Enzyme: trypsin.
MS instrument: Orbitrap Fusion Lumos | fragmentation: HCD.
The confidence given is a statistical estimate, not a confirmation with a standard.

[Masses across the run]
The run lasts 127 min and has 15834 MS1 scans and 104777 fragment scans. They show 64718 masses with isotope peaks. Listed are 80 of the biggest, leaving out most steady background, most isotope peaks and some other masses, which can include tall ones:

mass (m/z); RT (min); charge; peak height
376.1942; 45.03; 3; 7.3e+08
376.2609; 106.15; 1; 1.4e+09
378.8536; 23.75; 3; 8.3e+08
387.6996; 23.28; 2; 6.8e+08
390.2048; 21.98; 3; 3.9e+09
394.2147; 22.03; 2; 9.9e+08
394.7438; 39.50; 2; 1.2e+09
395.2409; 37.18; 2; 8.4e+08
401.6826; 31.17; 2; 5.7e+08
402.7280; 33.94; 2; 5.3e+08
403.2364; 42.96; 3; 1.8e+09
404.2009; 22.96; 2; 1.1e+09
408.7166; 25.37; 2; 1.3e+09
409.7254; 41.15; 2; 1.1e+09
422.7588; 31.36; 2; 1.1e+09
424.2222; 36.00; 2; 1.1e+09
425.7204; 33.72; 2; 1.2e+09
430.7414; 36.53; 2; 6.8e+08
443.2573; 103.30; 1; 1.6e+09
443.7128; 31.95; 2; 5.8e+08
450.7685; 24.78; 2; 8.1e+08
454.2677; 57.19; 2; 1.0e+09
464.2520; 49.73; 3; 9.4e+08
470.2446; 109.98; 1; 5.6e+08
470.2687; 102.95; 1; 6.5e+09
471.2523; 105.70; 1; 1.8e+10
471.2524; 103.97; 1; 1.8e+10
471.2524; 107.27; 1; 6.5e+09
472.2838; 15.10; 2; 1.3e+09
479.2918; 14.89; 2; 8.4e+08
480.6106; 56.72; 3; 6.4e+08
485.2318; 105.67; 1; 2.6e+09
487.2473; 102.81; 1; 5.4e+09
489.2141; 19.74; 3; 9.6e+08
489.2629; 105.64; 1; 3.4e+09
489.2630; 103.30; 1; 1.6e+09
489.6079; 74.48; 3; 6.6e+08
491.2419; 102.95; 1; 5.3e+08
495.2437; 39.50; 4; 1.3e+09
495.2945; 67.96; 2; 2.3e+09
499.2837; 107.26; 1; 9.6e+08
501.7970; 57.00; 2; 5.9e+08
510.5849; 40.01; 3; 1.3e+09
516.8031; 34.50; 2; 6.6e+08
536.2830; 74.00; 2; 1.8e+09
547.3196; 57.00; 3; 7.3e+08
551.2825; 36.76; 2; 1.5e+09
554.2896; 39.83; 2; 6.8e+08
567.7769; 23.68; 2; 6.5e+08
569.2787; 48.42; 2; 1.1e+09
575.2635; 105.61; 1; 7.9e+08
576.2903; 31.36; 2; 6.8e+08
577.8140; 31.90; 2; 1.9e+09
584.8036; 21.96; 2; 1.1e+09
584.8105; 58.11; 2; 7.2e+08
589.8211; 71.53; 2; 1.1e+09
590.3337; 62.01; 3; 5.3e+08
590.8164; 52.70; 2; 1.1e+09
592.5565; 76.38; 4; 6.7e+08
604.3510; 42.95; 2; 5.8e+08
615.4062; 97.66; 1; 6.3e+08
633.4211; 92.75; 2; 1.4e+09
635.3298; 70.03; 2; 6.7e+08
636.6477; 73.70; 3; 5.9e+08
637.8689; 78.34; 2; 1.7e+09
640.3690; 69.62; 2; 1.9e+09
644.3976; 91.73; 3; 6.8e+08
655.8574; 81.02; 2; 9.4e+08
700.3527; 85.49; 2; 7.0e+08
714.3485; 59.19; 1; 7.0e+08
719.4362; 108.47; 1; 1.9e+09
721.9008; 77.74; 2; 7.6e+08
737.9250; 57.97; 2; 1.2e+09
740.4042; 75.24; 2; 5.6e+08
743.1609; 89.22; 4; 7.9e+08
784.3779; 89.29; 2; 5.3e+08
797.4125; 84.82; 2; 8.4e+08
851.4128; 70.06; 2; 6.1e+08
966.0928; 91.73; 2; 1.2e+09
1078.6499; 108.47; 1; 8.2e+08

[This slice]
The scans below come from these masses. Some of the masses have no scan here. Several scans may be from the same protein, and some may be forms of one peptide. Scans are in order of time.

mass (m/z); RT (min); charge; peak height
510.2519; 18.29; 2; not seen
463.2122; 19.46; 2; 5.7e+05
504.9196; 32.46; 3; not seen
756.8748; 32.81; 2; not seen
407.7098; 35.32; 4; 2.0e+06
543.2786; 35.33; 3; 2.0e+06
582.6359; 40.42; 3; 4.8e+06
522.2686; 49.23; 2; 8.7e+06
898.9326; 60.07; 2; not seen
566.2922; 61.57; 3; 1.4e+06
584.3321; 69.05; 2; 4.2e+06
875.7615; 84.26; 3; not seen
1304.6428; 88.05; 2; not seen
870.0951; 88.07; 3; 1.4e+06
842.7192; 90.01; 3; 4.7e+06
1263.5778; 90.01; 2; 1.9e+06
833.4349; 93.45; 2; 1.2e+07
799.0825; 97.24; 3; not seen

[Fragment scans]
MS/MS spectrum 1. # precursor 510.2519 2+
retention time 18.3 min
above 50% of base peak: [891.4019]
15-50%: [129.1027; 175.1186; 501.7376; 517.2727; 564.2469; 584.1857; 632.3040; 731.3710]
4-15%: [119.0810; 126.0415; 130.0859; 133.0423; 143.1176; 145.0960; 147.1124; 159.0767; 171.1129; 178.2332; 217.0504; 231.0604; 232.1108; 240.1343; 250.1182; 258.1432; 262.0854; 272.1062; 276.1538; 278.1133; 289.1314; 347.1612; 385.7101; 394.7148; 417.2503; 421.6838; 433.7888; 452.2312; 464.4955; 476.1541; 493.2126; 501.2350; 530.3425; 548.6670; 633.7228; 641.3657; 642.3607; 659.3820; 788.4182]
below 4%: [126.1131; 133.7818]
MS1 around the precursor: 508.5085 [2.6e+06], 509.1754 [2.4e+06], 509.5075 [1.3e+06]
Sequences that fit:
* KC(+57.02)VDAVGDR (almost certain)
Matched peaks:
133.0423  immonium C(cam)
175.1186  y(1)
272.1062  b(2)-NH3
289.1314  b(2)
347.1612  y(3)
501.7376  precursor-NH3^2+
517.2727  y(5)
632.3040  y(6)
731.3710  y(7)
891.4019  y(8)

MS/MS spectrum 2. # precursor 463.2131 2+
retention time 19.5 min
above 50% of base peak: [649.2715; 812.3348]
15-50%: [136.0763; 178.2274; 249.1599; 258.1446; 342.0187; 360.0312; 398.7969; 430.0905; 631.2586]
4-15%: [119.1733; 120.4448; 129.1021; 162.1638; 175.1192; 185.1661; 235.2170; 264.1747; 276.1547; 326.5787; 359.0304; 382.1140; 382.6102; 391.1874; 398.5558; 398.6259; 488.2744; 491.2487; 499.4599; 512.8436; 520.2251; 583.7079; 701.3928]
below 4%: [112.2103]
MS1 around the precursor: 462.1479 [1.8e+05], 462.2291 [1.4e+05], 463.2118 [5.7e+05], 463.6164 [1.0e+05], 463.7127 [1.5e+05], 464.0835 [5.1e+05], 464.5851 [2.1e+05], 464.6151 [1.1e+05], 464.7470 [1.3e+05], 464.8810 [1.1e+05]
Sequences that fit:
* IYEEDEK (almost certain)
Matched peaks:
129.1021  y(1)-H2O
136.0763  immonium Y
249.1599  a(2)
258.1446  y(2)-H2O
276.1547  y(2)
391.1874  y(3)
520.2251  y(4)
631.2586  y(5)-H2O
649.2715  y(5)
812.3348  y(6)

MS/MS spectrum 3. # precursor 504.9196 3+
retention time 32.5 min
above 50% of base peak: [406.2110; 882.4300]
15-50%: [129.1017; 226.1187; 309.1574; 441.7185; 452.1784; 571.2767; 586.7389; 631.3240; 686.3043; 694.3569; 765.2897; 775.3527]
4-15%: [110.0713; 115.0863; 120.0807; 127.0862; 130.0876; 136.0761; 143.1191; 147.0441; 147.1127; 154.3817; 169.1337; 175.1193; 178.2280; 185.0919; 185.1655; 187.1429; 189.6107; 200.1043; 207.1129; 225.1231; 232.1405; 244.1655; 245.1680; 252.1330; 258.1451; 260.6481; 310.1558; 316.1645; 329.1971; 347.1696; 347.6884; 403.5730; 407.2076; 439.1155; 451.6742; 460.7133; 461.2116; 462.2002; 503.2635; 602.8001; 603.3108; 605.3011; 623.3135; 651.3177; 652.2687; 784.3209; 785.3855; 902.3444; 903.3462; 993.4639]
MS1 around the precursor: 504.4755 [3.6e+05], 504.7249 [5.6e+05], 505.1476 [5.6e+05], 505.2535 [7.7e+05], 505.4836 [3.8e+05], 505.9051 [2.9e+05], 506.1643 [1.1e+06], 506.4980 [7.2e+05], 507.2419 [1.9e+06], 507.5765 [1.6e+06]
Sequences that fit:
* PGGPPPQPVDMQHR (almost certain)
Matched peaks:
110.0713  immonium H
127.0862  a(2)
175.1193  y(1)
226.1187  internal PQ
309.1574  b(4)
406.2110  b(5)
441.7185  y(7)^2+
503.2635  b(6)
571.2767  y(4)
602.8001  y(10)^2+
631.3240  b(7)
686.3043  y(5)
785.3855  y(6)
882.4300  y(7)
993.4639  y(8)-NH3

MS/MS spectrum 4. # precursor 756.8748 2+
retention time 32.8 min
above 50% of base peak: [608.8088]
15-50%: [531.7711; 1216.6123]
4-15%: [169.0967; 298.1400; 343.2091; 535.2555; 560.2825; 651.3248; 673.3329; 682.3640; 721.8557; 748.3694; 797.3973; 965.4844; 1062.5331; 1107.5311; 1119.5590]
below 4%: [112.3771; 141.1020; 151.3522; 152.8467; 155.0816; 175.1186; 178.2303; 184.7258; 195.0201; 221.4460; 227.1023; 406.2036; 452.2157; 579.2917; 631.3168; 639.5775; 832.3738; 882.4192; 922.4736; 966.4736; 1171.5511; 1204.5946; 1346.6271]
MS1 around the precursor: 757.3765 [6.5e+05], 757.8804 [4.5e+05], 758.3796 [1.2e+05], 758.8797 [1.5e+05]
Same neutral mass as scan 3, at another charge and at about the same time. Recurring here: scan 3's b(5), b(7), y(1) and y(7).
Sequences that fit:
* PGGPPPQPVDMQHR (highly likely)
Matched peaks:
155.0816  b(2)
175.1186  y(1)
406.2036  b(5)
631.3168  b(7)
651.3248  y(11)^2+
748.3694  precursor-NH3^2+
882.4192  y(7)
1107.5311  y(9)
1204.5946  y(10)

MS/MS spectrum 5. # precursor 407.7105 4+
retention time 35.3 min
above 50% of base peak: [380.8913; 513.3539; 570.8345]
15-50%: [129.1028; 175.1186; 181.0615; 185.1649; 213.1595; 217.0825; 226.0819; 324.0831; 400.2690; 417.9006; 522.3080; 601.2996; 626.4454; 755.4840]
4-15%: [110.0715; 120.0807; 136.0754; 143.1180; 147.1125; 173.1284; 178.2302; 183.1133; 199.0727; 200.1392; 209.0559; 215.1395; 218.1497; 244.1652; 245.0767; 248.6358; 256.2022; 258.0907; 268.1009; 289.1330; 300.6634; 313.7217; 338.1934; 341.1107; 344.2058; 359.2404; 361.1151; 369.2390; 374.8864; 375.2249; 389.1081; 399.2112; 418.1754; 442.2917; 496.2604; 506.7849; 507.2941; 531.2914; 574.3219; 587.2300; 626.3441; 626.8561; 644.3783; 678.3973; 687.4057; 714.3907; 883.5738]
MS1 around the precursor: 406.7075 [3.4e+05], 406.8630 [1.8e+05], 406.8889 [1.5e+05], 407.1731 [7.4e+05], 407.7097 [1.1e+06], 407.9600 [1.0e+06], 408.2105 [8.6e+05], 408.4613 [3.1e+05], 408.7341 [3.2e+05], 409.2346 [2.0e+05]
Sequences that fit:
* ENDEPC(+57.02)KEILRPK (almost certain)
Matched peaks:
129.1028  y(1)-H2O
147.1125  y(1)
217.0825  internal DE-CO
226.0819  b(2)-H2O
244.1652  y(2)
245.0767  internal DE
258.0907  internal PC(+57.02)
289.1330  internal C(+57.02)K
313.7217  y(5)^2+
341.1107  b(3)-H2O
369.2390  y(6)-H2O^2+
380.8913  y(9)^3+
400.2690  y(3)
418.1754  internal C(+57.02)KE
442.2917  y(7)^2+
513.3539  y(4)
522.3080  y(8)^2+
570.8345  y(9)^2+
626.3441  y(10)-H2O^2+
626.4454  y(5)
755.4840  y(6)
883.5738  y(7)

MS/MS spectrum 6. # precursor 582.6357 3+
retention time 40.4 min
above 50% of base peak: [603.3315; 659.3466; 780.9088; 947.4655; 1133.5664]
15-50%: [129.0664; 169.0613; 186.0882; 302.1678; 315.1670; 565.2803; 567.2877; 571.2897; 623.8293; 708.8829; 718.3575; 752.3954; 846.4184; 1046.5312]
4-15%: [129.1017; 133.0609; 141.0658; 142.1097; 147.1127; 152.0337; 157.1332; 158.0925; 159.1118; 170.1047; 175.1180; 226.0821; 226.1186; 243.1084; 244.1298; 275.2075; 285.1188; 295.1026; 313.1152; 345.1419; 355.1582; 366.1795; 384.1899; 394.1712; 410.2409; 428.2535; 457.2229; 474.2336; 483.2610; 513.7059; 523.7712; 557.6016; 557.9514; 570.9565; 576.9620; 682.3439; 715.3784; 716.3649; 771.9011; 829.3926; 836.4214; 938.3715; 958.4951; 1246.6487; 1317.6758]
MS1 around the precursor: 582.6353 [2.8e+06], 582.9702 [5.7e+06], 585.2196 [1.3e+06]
Sequences that fit:
* GQGSVALSVTQDPAC(+57.02)KK (almost certain)
Matched peaks:
129.1017  y(1)-H2O
147.1127  y(1)
158.0925  a(2)
169.0613  b(2)-NH3
186.0882  b(2)
226.0821  b(3)-NH3
226.1186  internal GSV-H2O
243.1084  b(3)
244.1298  internal GSV
275.2075  y(2)
302.1678  y(5)^2+
313.1152  b(4)-NH3
315.1670  internal GSVA
345.1419  internal TQD
457.2229  internal PAC(+57.02)K
474.2336  y(8)^2+
523.7712  y(9)^2+
567.2877  y(10)^2+
576.9620  precursor-NH3^3+
603.3315  y(5)
623.8293  y(11)^2+
659.3466  y(12)^2+
708.8829  y(13)^2+
718.3575  y(6)
752.3954  y(14)^2+
771.9011  y(15)-H2O^2+
780.9088  y(15)^2+
829.3926  y(7)-NH3
836.4214  y(16)-NH3^2+
846.4184  y(7)
947.4655  y(8)
1046.5312  y(9)
1133.5664  y(10)
1246.6487  y(11)
1317.6758  y(12)

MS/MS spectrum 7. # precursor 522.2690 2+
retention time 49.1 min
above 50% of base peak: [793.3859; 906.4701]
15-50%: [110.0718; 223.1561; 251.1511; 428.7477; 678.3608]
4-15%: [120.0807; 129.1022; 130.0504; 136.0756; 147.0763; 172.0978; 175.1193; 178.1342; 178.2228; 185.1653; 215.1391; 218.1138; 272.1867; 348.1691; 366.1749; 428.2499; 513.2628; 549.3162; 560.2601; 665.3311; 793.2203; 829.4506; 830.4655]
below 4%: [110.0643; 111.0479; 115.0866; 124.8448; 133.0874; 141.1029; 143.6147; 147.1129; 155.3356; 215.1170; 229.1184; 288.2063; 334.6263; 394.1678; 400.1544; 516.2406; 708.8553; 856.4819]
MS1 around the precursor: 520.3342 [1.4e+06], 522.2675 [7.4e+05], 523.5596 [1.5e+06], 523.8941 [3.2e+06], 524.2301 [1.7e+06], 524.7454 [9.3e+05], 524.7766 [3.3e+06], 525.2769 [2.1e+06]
Sequences that fit:
* HLDEGLFGR (almost certain)
Matched peaks:
110.0718  immonium H
120.0807  immonium F
175.1193  y(1)
215.1170  y(2)-NH3
223.1561  a(2)
229.1184  internal LD
251.1511  b(2)
348.1691  b(3)-H2O
366.1749  b(3)
513.2628  precursor-H2O^2+
549.3162  y(5)
665.3311  b(6)
678.3608  y(6)
793.3859  y(7)
906.4701  y(8)

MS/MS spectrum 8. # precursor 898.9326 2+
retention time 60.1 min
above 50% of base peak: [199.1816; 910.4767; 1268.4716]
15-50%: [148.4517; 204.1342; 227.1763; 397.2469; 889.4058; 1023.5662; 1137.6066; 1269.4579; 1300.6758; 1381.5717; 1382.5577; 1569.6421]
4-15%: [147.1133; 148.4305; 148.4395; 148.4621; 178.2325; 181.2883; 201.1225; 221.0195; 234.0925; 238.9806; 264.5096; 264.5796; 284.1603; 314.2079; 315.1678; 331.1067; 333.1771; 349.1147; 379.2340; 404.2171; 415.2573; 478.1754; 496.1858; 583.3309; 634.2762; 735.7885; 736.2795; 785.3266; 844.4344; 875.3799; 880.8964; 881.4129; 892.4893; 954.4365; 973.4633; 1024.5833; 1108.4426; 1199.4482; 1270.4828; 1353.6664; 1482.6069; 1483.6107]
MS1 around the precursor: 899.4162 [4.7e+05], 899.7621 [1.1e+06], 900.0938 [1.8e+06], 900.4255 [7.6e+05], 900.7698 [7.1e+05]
Sequences that fit:
* C(+57.02)TSFYNLPTEHASLR selected as M+1 (highly likely)
Matched peaks:
234.0925  a(2)
331.1067  b(3)-H2O
349.1147  b(3)
478.1754  b(4)-H2O
496.1858  b(4)
583.3309  y(5)
889.4058  precursor-H2O^2+
910.4767  y(8)
1023.5662  y(9)
1137.6066  y(10)
1300.6758  y(11)

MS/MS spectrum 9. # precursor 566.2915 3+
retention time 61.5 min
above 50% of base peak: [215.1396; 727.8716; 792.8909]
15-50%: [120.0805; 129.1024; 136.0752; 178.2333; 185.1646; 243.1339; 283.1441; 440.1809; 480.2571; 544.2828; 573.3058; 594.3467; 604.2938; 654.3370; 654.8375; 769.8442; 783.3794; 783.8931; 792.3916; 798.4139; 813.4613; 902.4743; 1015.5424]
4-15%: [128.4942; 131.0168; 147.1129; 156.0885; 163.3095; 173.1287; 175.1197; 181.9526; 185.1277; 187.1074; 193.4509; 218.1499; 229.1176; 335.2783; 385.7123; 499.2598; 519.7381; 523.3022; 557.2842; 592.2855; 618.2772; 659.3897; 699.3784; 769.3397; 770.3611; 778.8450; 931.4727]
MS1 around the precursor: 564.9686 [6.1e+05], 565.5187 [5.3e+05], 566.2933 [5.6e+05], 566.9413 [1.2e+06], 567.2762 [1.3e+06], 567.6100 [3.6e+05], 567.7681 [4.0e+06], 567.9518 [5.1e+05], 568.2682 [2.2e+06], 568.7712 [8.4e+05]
Sequences that fit:
* IEFYELDQKENIR (almost certain)
Matched peaks:
120.0805  immonium F
136.0752  immonium Y
175.1197  y(1)
215.1396  a(2)
243.1339  b(2)
385.7123  y(6)-NH3^2+
440.1809  internal EFY
654.3370  y(10)^2+
654.8375  y(10)^2+ iso1
659.3897  y(5)
727.8716  y(11)^2+
792.3916  y(12)^2+
792.8909  y(12)^2+ iso1
902.4743  y(7)

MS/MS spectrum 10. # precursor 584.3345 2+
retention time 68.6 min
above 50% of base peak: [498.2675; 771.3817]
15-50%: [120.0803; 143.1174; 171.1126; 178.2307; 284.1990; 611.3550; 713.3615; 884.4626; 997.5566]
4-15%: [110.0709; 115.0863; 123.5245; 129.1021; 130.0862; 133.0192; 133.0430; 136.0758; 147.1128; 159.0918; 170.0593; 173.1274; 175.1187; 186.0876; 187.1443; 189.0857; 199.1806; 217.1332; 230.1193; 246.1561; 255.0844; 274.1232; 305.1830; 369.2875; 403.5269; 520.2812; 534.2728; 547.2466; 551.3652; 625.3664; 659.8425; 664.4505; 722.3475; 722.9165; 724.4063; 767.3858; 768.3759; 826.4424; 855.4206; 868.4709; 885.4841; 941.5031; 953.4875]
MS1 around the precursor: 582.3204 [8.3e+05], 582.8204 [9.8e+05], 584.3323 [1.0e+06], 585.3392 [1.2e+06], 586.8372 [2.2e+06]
Sequences that fit:
* VALIC(+57.02)LPPER (highly likely)
Matched peaks:
133.0430  immonium C(cam)
143.1174  a(2)
171.1126  b(2)
175.1187  y(1)
274.1232  internal IC(+57.02)
284.1990  b(3)
498.2675  y(4)
611.3550  y(5)
771.3817  y(6)
884.4626  y(7)
997.5566  y(8)
Likely also present: LRAPIIC(+57.02)VLGHVDTGK (3+, m/z 583.67): y(1) 147.1128, y(3) 305.1830, b(5) 551.3652, b(6) 664.4505, y(7) 713.3615, y(8) 826.4424

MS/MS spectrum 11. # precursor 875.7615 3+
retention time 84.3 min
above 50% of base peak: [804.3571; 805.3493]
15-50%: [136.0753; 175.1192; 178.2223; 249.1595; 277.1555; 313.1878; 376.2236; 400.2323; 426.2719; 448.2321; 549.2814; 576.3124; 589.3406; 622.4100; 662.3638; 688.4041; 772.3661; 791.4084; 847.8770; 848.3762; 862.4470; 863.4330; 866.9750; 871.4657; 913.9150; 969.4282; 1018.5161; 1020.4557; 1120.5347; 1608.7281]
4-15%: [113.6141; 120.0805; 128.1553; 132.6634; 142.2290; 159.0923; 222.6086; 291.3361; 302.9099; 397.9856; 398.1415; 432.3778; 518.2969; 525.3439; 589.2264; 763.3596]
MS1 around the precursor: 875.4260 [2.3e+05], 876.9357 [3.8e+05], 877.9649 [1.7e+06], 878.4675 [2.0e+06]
Sequences that fit:
* LYVAAAVIESPGGEM(+15.99)EEAELTSWR selected as M+1 (highly likely)
* LYVAAAVIESP(+15.99)GGEMEEAELTSWR selected as M+1 (less likely)
The fragments leave the site open.
Matched peaks (best match):
136.0753  immonium Y
159.0923  immonium W
175.1192  y(1)
249.1595  a(2)
277.1555  b(2)
313.1878  internal VAAA
376.2236  b(3)
448.2321  y(3)
518.2969  b(5)
549.2814  y(4)
589.3406  b(6)
662.3638  y(5)
688.4041  b(7)
791.4084  y(6)
804.3571  y(14)^2+
847.8770  y(15)^2+
848.3762  y(15)^2+ iso1
862.4470  y(7)
1120.5347  y(9)

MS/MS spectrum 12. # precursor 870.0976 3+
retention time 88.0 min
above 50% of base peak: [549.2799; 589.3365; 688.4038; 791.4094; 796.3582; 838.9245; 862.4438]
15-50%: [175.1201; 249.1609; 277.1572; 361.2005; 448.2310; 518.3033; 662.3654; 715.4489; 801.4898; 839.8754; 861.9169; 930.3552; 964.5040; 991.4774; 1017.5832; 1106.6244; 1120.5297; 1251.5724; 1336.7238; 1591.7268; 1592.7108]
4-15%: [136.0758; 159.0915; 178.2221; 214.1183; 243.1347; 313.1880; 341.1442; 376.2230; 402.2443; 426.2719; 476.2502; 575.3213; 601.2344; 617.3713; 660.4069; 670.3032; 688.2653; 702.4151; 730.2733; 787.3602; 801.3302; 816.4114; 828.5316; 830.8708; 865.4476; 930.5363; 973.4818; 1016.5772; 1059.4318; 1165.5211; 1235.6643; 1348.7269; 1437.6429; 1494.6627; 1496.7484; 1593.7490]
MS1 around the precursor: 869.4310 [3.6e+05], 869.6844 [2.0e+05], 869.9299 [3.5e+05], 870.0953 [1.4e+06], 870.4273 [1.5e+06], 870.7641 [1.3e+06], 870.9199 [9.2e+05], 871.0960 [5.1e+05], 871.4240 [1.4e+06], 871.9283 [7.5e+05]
Sequences that fit:
* LYVAAAVIESPGGEMEEAELTSWR (almost certain)
Matched peaks:
136.0758  immonium Y
159.0915  immonium W
175.1201  y(1)
214.1183  internal AAA
243.1347  internal IE
249.1609  a(2)
277.1572  b(2)
313.1880  internal VAAA
341.1442  internal PGGE
361.2005  y(2)
376.2230  b(3)
448.2310  y(3)
518.3033  b(5)
549.2799  y(4)
589.3365  b(6)
601.2344  internal PGGEME
660.4069  a(7)
662.3654  y(5)
688.4038  b(7)
787.3602  y(14)-H2O^2+
791.4094  y(6)
796.3582  y(14)^2+
801.4898  b(8)
830.8708  y(15)-H2O^2+
839.8754  y(15)^2+
862.4438  y(7)
930.5363  b(9)
973.4818  y(8)-H2O
991.4774  y(8)
1120.5297  y(9)
1251.5724  y(10)
1437.6429  y(12)
1494.6627  y(13)
1591.7268  y(14)
Likely also present: M(+15.99)PC(+57.02)TEDYLSLILNR (2+, m/z 870.92): y(3) 402.2443, y(6) 715.4489, y(7) 828.5316, y(9) 1106.6244, y(10) 1235.6643, y(11) 1336.7238, y(12) 1496.7484

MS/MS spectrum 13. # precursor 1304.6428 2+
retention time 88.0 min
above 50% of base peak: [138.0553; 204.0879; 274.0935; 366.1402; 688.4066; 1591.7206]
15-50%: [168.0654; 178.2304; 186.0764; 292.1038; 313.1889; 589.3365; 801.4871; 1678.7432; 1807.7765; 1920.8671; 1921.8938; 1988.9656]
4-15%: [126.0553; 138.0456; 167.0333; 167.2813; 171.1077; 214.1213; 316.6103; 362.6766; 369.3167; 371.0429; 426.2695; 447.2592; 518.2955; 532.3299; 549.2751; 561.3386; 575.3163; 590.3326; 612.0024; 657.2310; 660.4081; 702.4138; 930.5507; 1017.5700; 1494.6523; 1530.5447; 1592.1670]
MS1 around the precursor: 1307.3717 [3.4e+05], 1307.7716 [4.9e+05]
The same neutral mass as scan 12, in a different charge state and at about the same time. Shared peaks include scan 12's b(5), b(6), b(7), b(8), y(4), y(13) and y(14).
Sequences that fit:
* LYVAAAVIESPGGEMEEAELTSWR (highly likely)
Matched peaks:
313.1889  internal VAAA
447.2592  b(4)
518.2955  b(5)
549.2751  y(4)
561.3386  a(6)
589.3365  b(6)
660.4081  a(7)
688.4066  b(7)
801.4871  b(8)
1017.5700  b(10)
1494.6523  y(13)
1591.7206  y(14)
1678.7432  y(15)
1807.7765  y(16)
1920.8671  y(17)

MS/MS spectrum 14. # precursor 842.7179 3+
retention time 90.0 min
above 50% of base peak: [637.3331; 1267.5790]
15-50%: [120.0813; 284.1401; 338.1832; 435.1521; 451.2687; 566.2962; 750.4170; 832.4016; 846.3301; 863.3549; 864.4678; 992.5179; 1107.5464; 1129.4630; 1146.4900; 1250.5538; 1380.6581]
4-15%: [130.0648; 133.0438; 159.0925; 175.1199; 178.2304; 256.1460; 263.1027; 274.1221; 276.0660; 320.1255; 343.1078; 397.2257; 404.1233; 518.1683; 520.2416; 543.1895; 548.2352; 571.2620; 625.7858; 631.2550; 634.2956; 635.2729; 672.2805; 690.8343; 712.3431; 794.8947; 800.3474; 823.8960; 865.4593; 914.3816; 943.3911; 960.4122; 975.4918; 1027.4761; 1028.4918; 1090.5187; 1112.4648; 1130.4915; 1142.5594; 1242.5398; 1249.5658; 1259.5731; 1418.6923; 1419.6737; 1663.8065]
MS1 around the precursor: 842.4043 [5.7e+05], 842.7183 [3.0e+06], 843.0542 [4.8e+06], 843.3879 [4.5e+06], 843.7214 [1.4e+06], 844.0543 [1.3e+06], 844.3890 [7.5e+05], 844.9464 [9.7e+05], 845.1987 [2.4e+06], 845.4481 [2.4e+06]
Sequences that fit:
* DGFDISNNPWIC(+57.02)DQNLADLYR (almost certain)
Matched peaks:
120.0813  immonium F
133.0438  immonium C(cam)
159.0925  immonium W
175.1199  y(1)
256.1460  internal PW-CO
263.1027  internal FD
274.1221  internal IC(+57.02)
276.0660  internal C(+57.02)D
284.1401  internal PW
320.1255  b(3)
338.1832  y(2)
397.2257  internal PWI
404.1233  internal C(+57.02)DQ
435.1521  b(4)
451.2687  y(3)
518.1683  internal C(+57.02)DQN
520.2416  a(5)
548.2352  b(5)
566.2962  y(4)
625.7858  y(10)-NH3^2+
634.2956  y(10)^2+
635.2729  b(6)
637.3331  y(5)
672.2805  internal PWIC(+57.02)D
690.8343  y(11)^2+
750.4170  y(6)
800.3474  internal PWIC(+57.02)DQ
823.8960  y(13)-NH3^2+
832.4016  y(13)^2+
846.3301  b(8)-NH3
863.3549  b(8)
864.4678  y(7)
943.3911  b(9)-NH3
960.4122  b(9)
975.4918  y(8)-NH3
992.5179  y(8)
1090.5187  y(9)-NH3
1107.5464  y(9)
1129.4630  b(10)-NH3
1146.4900  b(10)
1242.5398  b(11)-NH3
1249.5658  y(10)-H2O
1250.5538  y(10)-NH3
1259.5731  b(11)
1267.5790  y(10)
1380.6581  y(11)
1663.8065  y(13)

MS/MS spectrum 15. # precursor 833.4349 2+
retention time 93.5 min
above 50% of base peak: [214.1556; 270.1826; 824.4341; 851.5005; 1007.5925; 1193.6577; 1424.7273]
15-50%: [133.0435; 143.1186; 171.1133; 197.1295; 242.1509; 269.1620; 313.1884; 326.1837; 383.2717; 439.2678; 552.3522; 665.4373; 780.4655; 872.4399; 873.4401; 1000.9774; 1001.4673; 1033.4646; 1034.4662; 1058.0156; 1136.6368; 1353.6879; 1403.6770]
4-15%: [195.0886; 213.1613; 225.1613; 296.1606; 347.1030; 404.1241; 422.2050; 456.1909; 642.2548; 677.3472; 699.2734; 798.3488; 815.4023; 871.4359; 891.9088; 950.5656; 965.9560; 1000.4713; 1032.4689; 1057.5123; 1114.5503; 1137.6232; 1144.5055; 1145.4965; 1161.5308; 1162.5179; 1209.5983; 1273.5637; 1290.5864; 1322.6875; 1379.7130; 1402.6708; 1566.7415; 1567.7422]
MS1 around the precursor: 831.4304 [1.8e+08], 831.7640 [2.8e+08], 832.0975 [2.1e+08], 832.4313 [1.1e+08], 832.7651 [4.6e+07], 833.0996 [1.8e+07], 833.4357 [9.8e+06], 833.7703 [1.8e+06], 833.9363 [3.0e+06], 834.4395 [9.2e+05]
Sequences that fit:
* QLAC(+57.02)GEGVADLIIGHL (almost certain)
Matched peaks:
133.0435  immonium C(cam)
143.1186  internal VA-CO
171.1133  internal VA
195.0886  internal GH
214.1556  a(2)
242.1509  b(2)
269.1620  y(2)
296.1606  b(3)-NH3
313.1884  b(3)
326.1837  y(3)
347.1030  internal C(+57.02)GE
404.1241  internal C(+57.02)GEG
439.2678  y(4)
456.1909  b(4)-NH3
552.3522  y(5)
642.2548  b(6)-NH3
665.4373  y(6)
677.3472  y(13)^2+
699.2734  b(7)-NH3
780.4655  y(7)
798.3488  b(8)-NH3
824.4341  precursor-H2O^2+
851.5005  y(8)
950.5656  y(9)
1007.5925  y(10)
1136.6368  y(11)
1193.6577  y(12)
1209.5983  b(12)-H2O
1322.6875  b(13)-H2O
1353.6879  y(13)
1379.7130  b(14)-H2O
1424.7273  y(14)

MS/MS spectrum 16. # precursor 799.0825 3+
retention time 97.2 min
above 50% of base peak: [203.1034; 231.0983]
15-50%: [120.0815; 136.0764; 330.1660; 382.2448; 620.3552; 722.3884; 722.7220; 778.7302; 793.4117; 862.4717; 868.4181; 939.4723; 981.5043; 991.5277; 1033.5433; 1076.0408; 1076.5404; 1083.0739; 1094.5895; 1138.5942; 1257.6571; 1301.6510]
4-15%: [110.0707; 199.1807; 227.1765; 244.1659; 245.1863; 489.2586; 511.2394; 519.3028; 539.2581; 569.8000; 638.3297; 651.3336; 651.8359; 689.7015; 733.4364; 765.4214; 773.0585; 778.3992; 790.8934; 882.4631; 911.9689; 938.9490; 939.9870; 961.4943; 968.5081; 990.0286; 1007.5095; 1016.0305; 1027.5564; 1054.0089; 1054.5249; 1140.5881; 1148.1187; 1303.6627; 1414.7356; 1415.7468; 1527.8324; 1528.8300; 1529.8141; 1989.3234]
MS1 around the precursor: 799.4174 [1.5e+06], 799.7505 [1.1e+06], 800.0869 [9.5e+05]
Sequences that fit:
* TEVSTNHVLIYFEELTHHIL (almost certain)
Matched peaks:
110.0707  immonium H
120.0815  immonium F
136.0764  immonium Y
203.1034  a(2)
227.1765  y(2)-H2O
231.0983  b(2)
245.1863  y(2)
330.1660  b(3)
382.2448  y(3)
489.2586  internal LTHH
519.3028  y(4)
569.8000  y(9)^2+
620.3552  y(5)
651.3336  y(10)^2+
651.8359  y(10)^2+ iso1
722.3884  y(18)^3+
722.7220  y(18)^3+ iso1
733.4364  y(6)
793.4117  precursor-NH3^3+
862.4717  y(7)
868.4181  b(8)
981.5043  b(9)
990.0286  y(16)^2+
991.5277  y(8)
1007.5095  b(17)^2+
1033.5433  y(17)^2+
1076.0408  b(18)^2+
1076.5404  b(18)^2+ iso1
1083.0739  y(18)^2+
1094.5895  b(10)
1138.5942  y(9)
1257.6571  b(11)
1301.6510  y(10)
1414.7356  y(11)
1415.7468  y(11) iso1
1527.8324  y(12)
1528.8300  y(12) iso1

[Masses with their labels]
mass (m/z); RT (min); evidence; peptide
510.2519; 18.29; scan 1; KC(+57.02)VDAVGDR
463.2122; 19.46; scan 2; IYEEDEK
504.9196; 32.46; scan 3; PGGPPPQPVDMQHR
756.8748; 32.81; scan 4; PGGPPPQPVDMQHR
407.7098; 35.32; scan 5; ENDEPC(+57.02)KEILRPK
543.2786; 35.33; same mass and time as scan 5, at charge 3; ENDEPC(+57.02)KEILRPK
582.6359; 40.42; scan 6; GQGSVALSVTQDPAC(+57.02)KK
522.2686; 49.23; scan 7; HLDEGLFGR
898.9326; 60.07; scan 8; C(+57.02)TSFYNLPTEHASLR selected as M+1
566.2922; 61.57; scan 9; IEFYELDQKENIR
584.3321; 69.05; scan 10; VALIC(+57.02)LPPER
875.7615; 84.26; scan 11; LYVAAAVIESPGGEM(+15.99)EEAELTSWR selected as M+1 (site uncertain)
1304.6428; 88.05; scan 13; LYVAAAVIESPGGEMEEAELTSWR
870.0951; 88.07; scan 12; LYVAAAVIESPGGEMEEAELTSWR
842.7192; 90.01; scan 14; DGFDISNNPWIC(+57.02)DQNLADLYR
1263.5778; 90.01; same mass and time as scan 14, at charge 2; DGFDISNNPWIC(+57.02)DQNLADLYR
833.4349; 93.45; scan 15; QLAC(+57.02)GEGVADLIIGHL
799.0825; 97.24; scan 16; TEVSTNHVLIYFEELTHHIL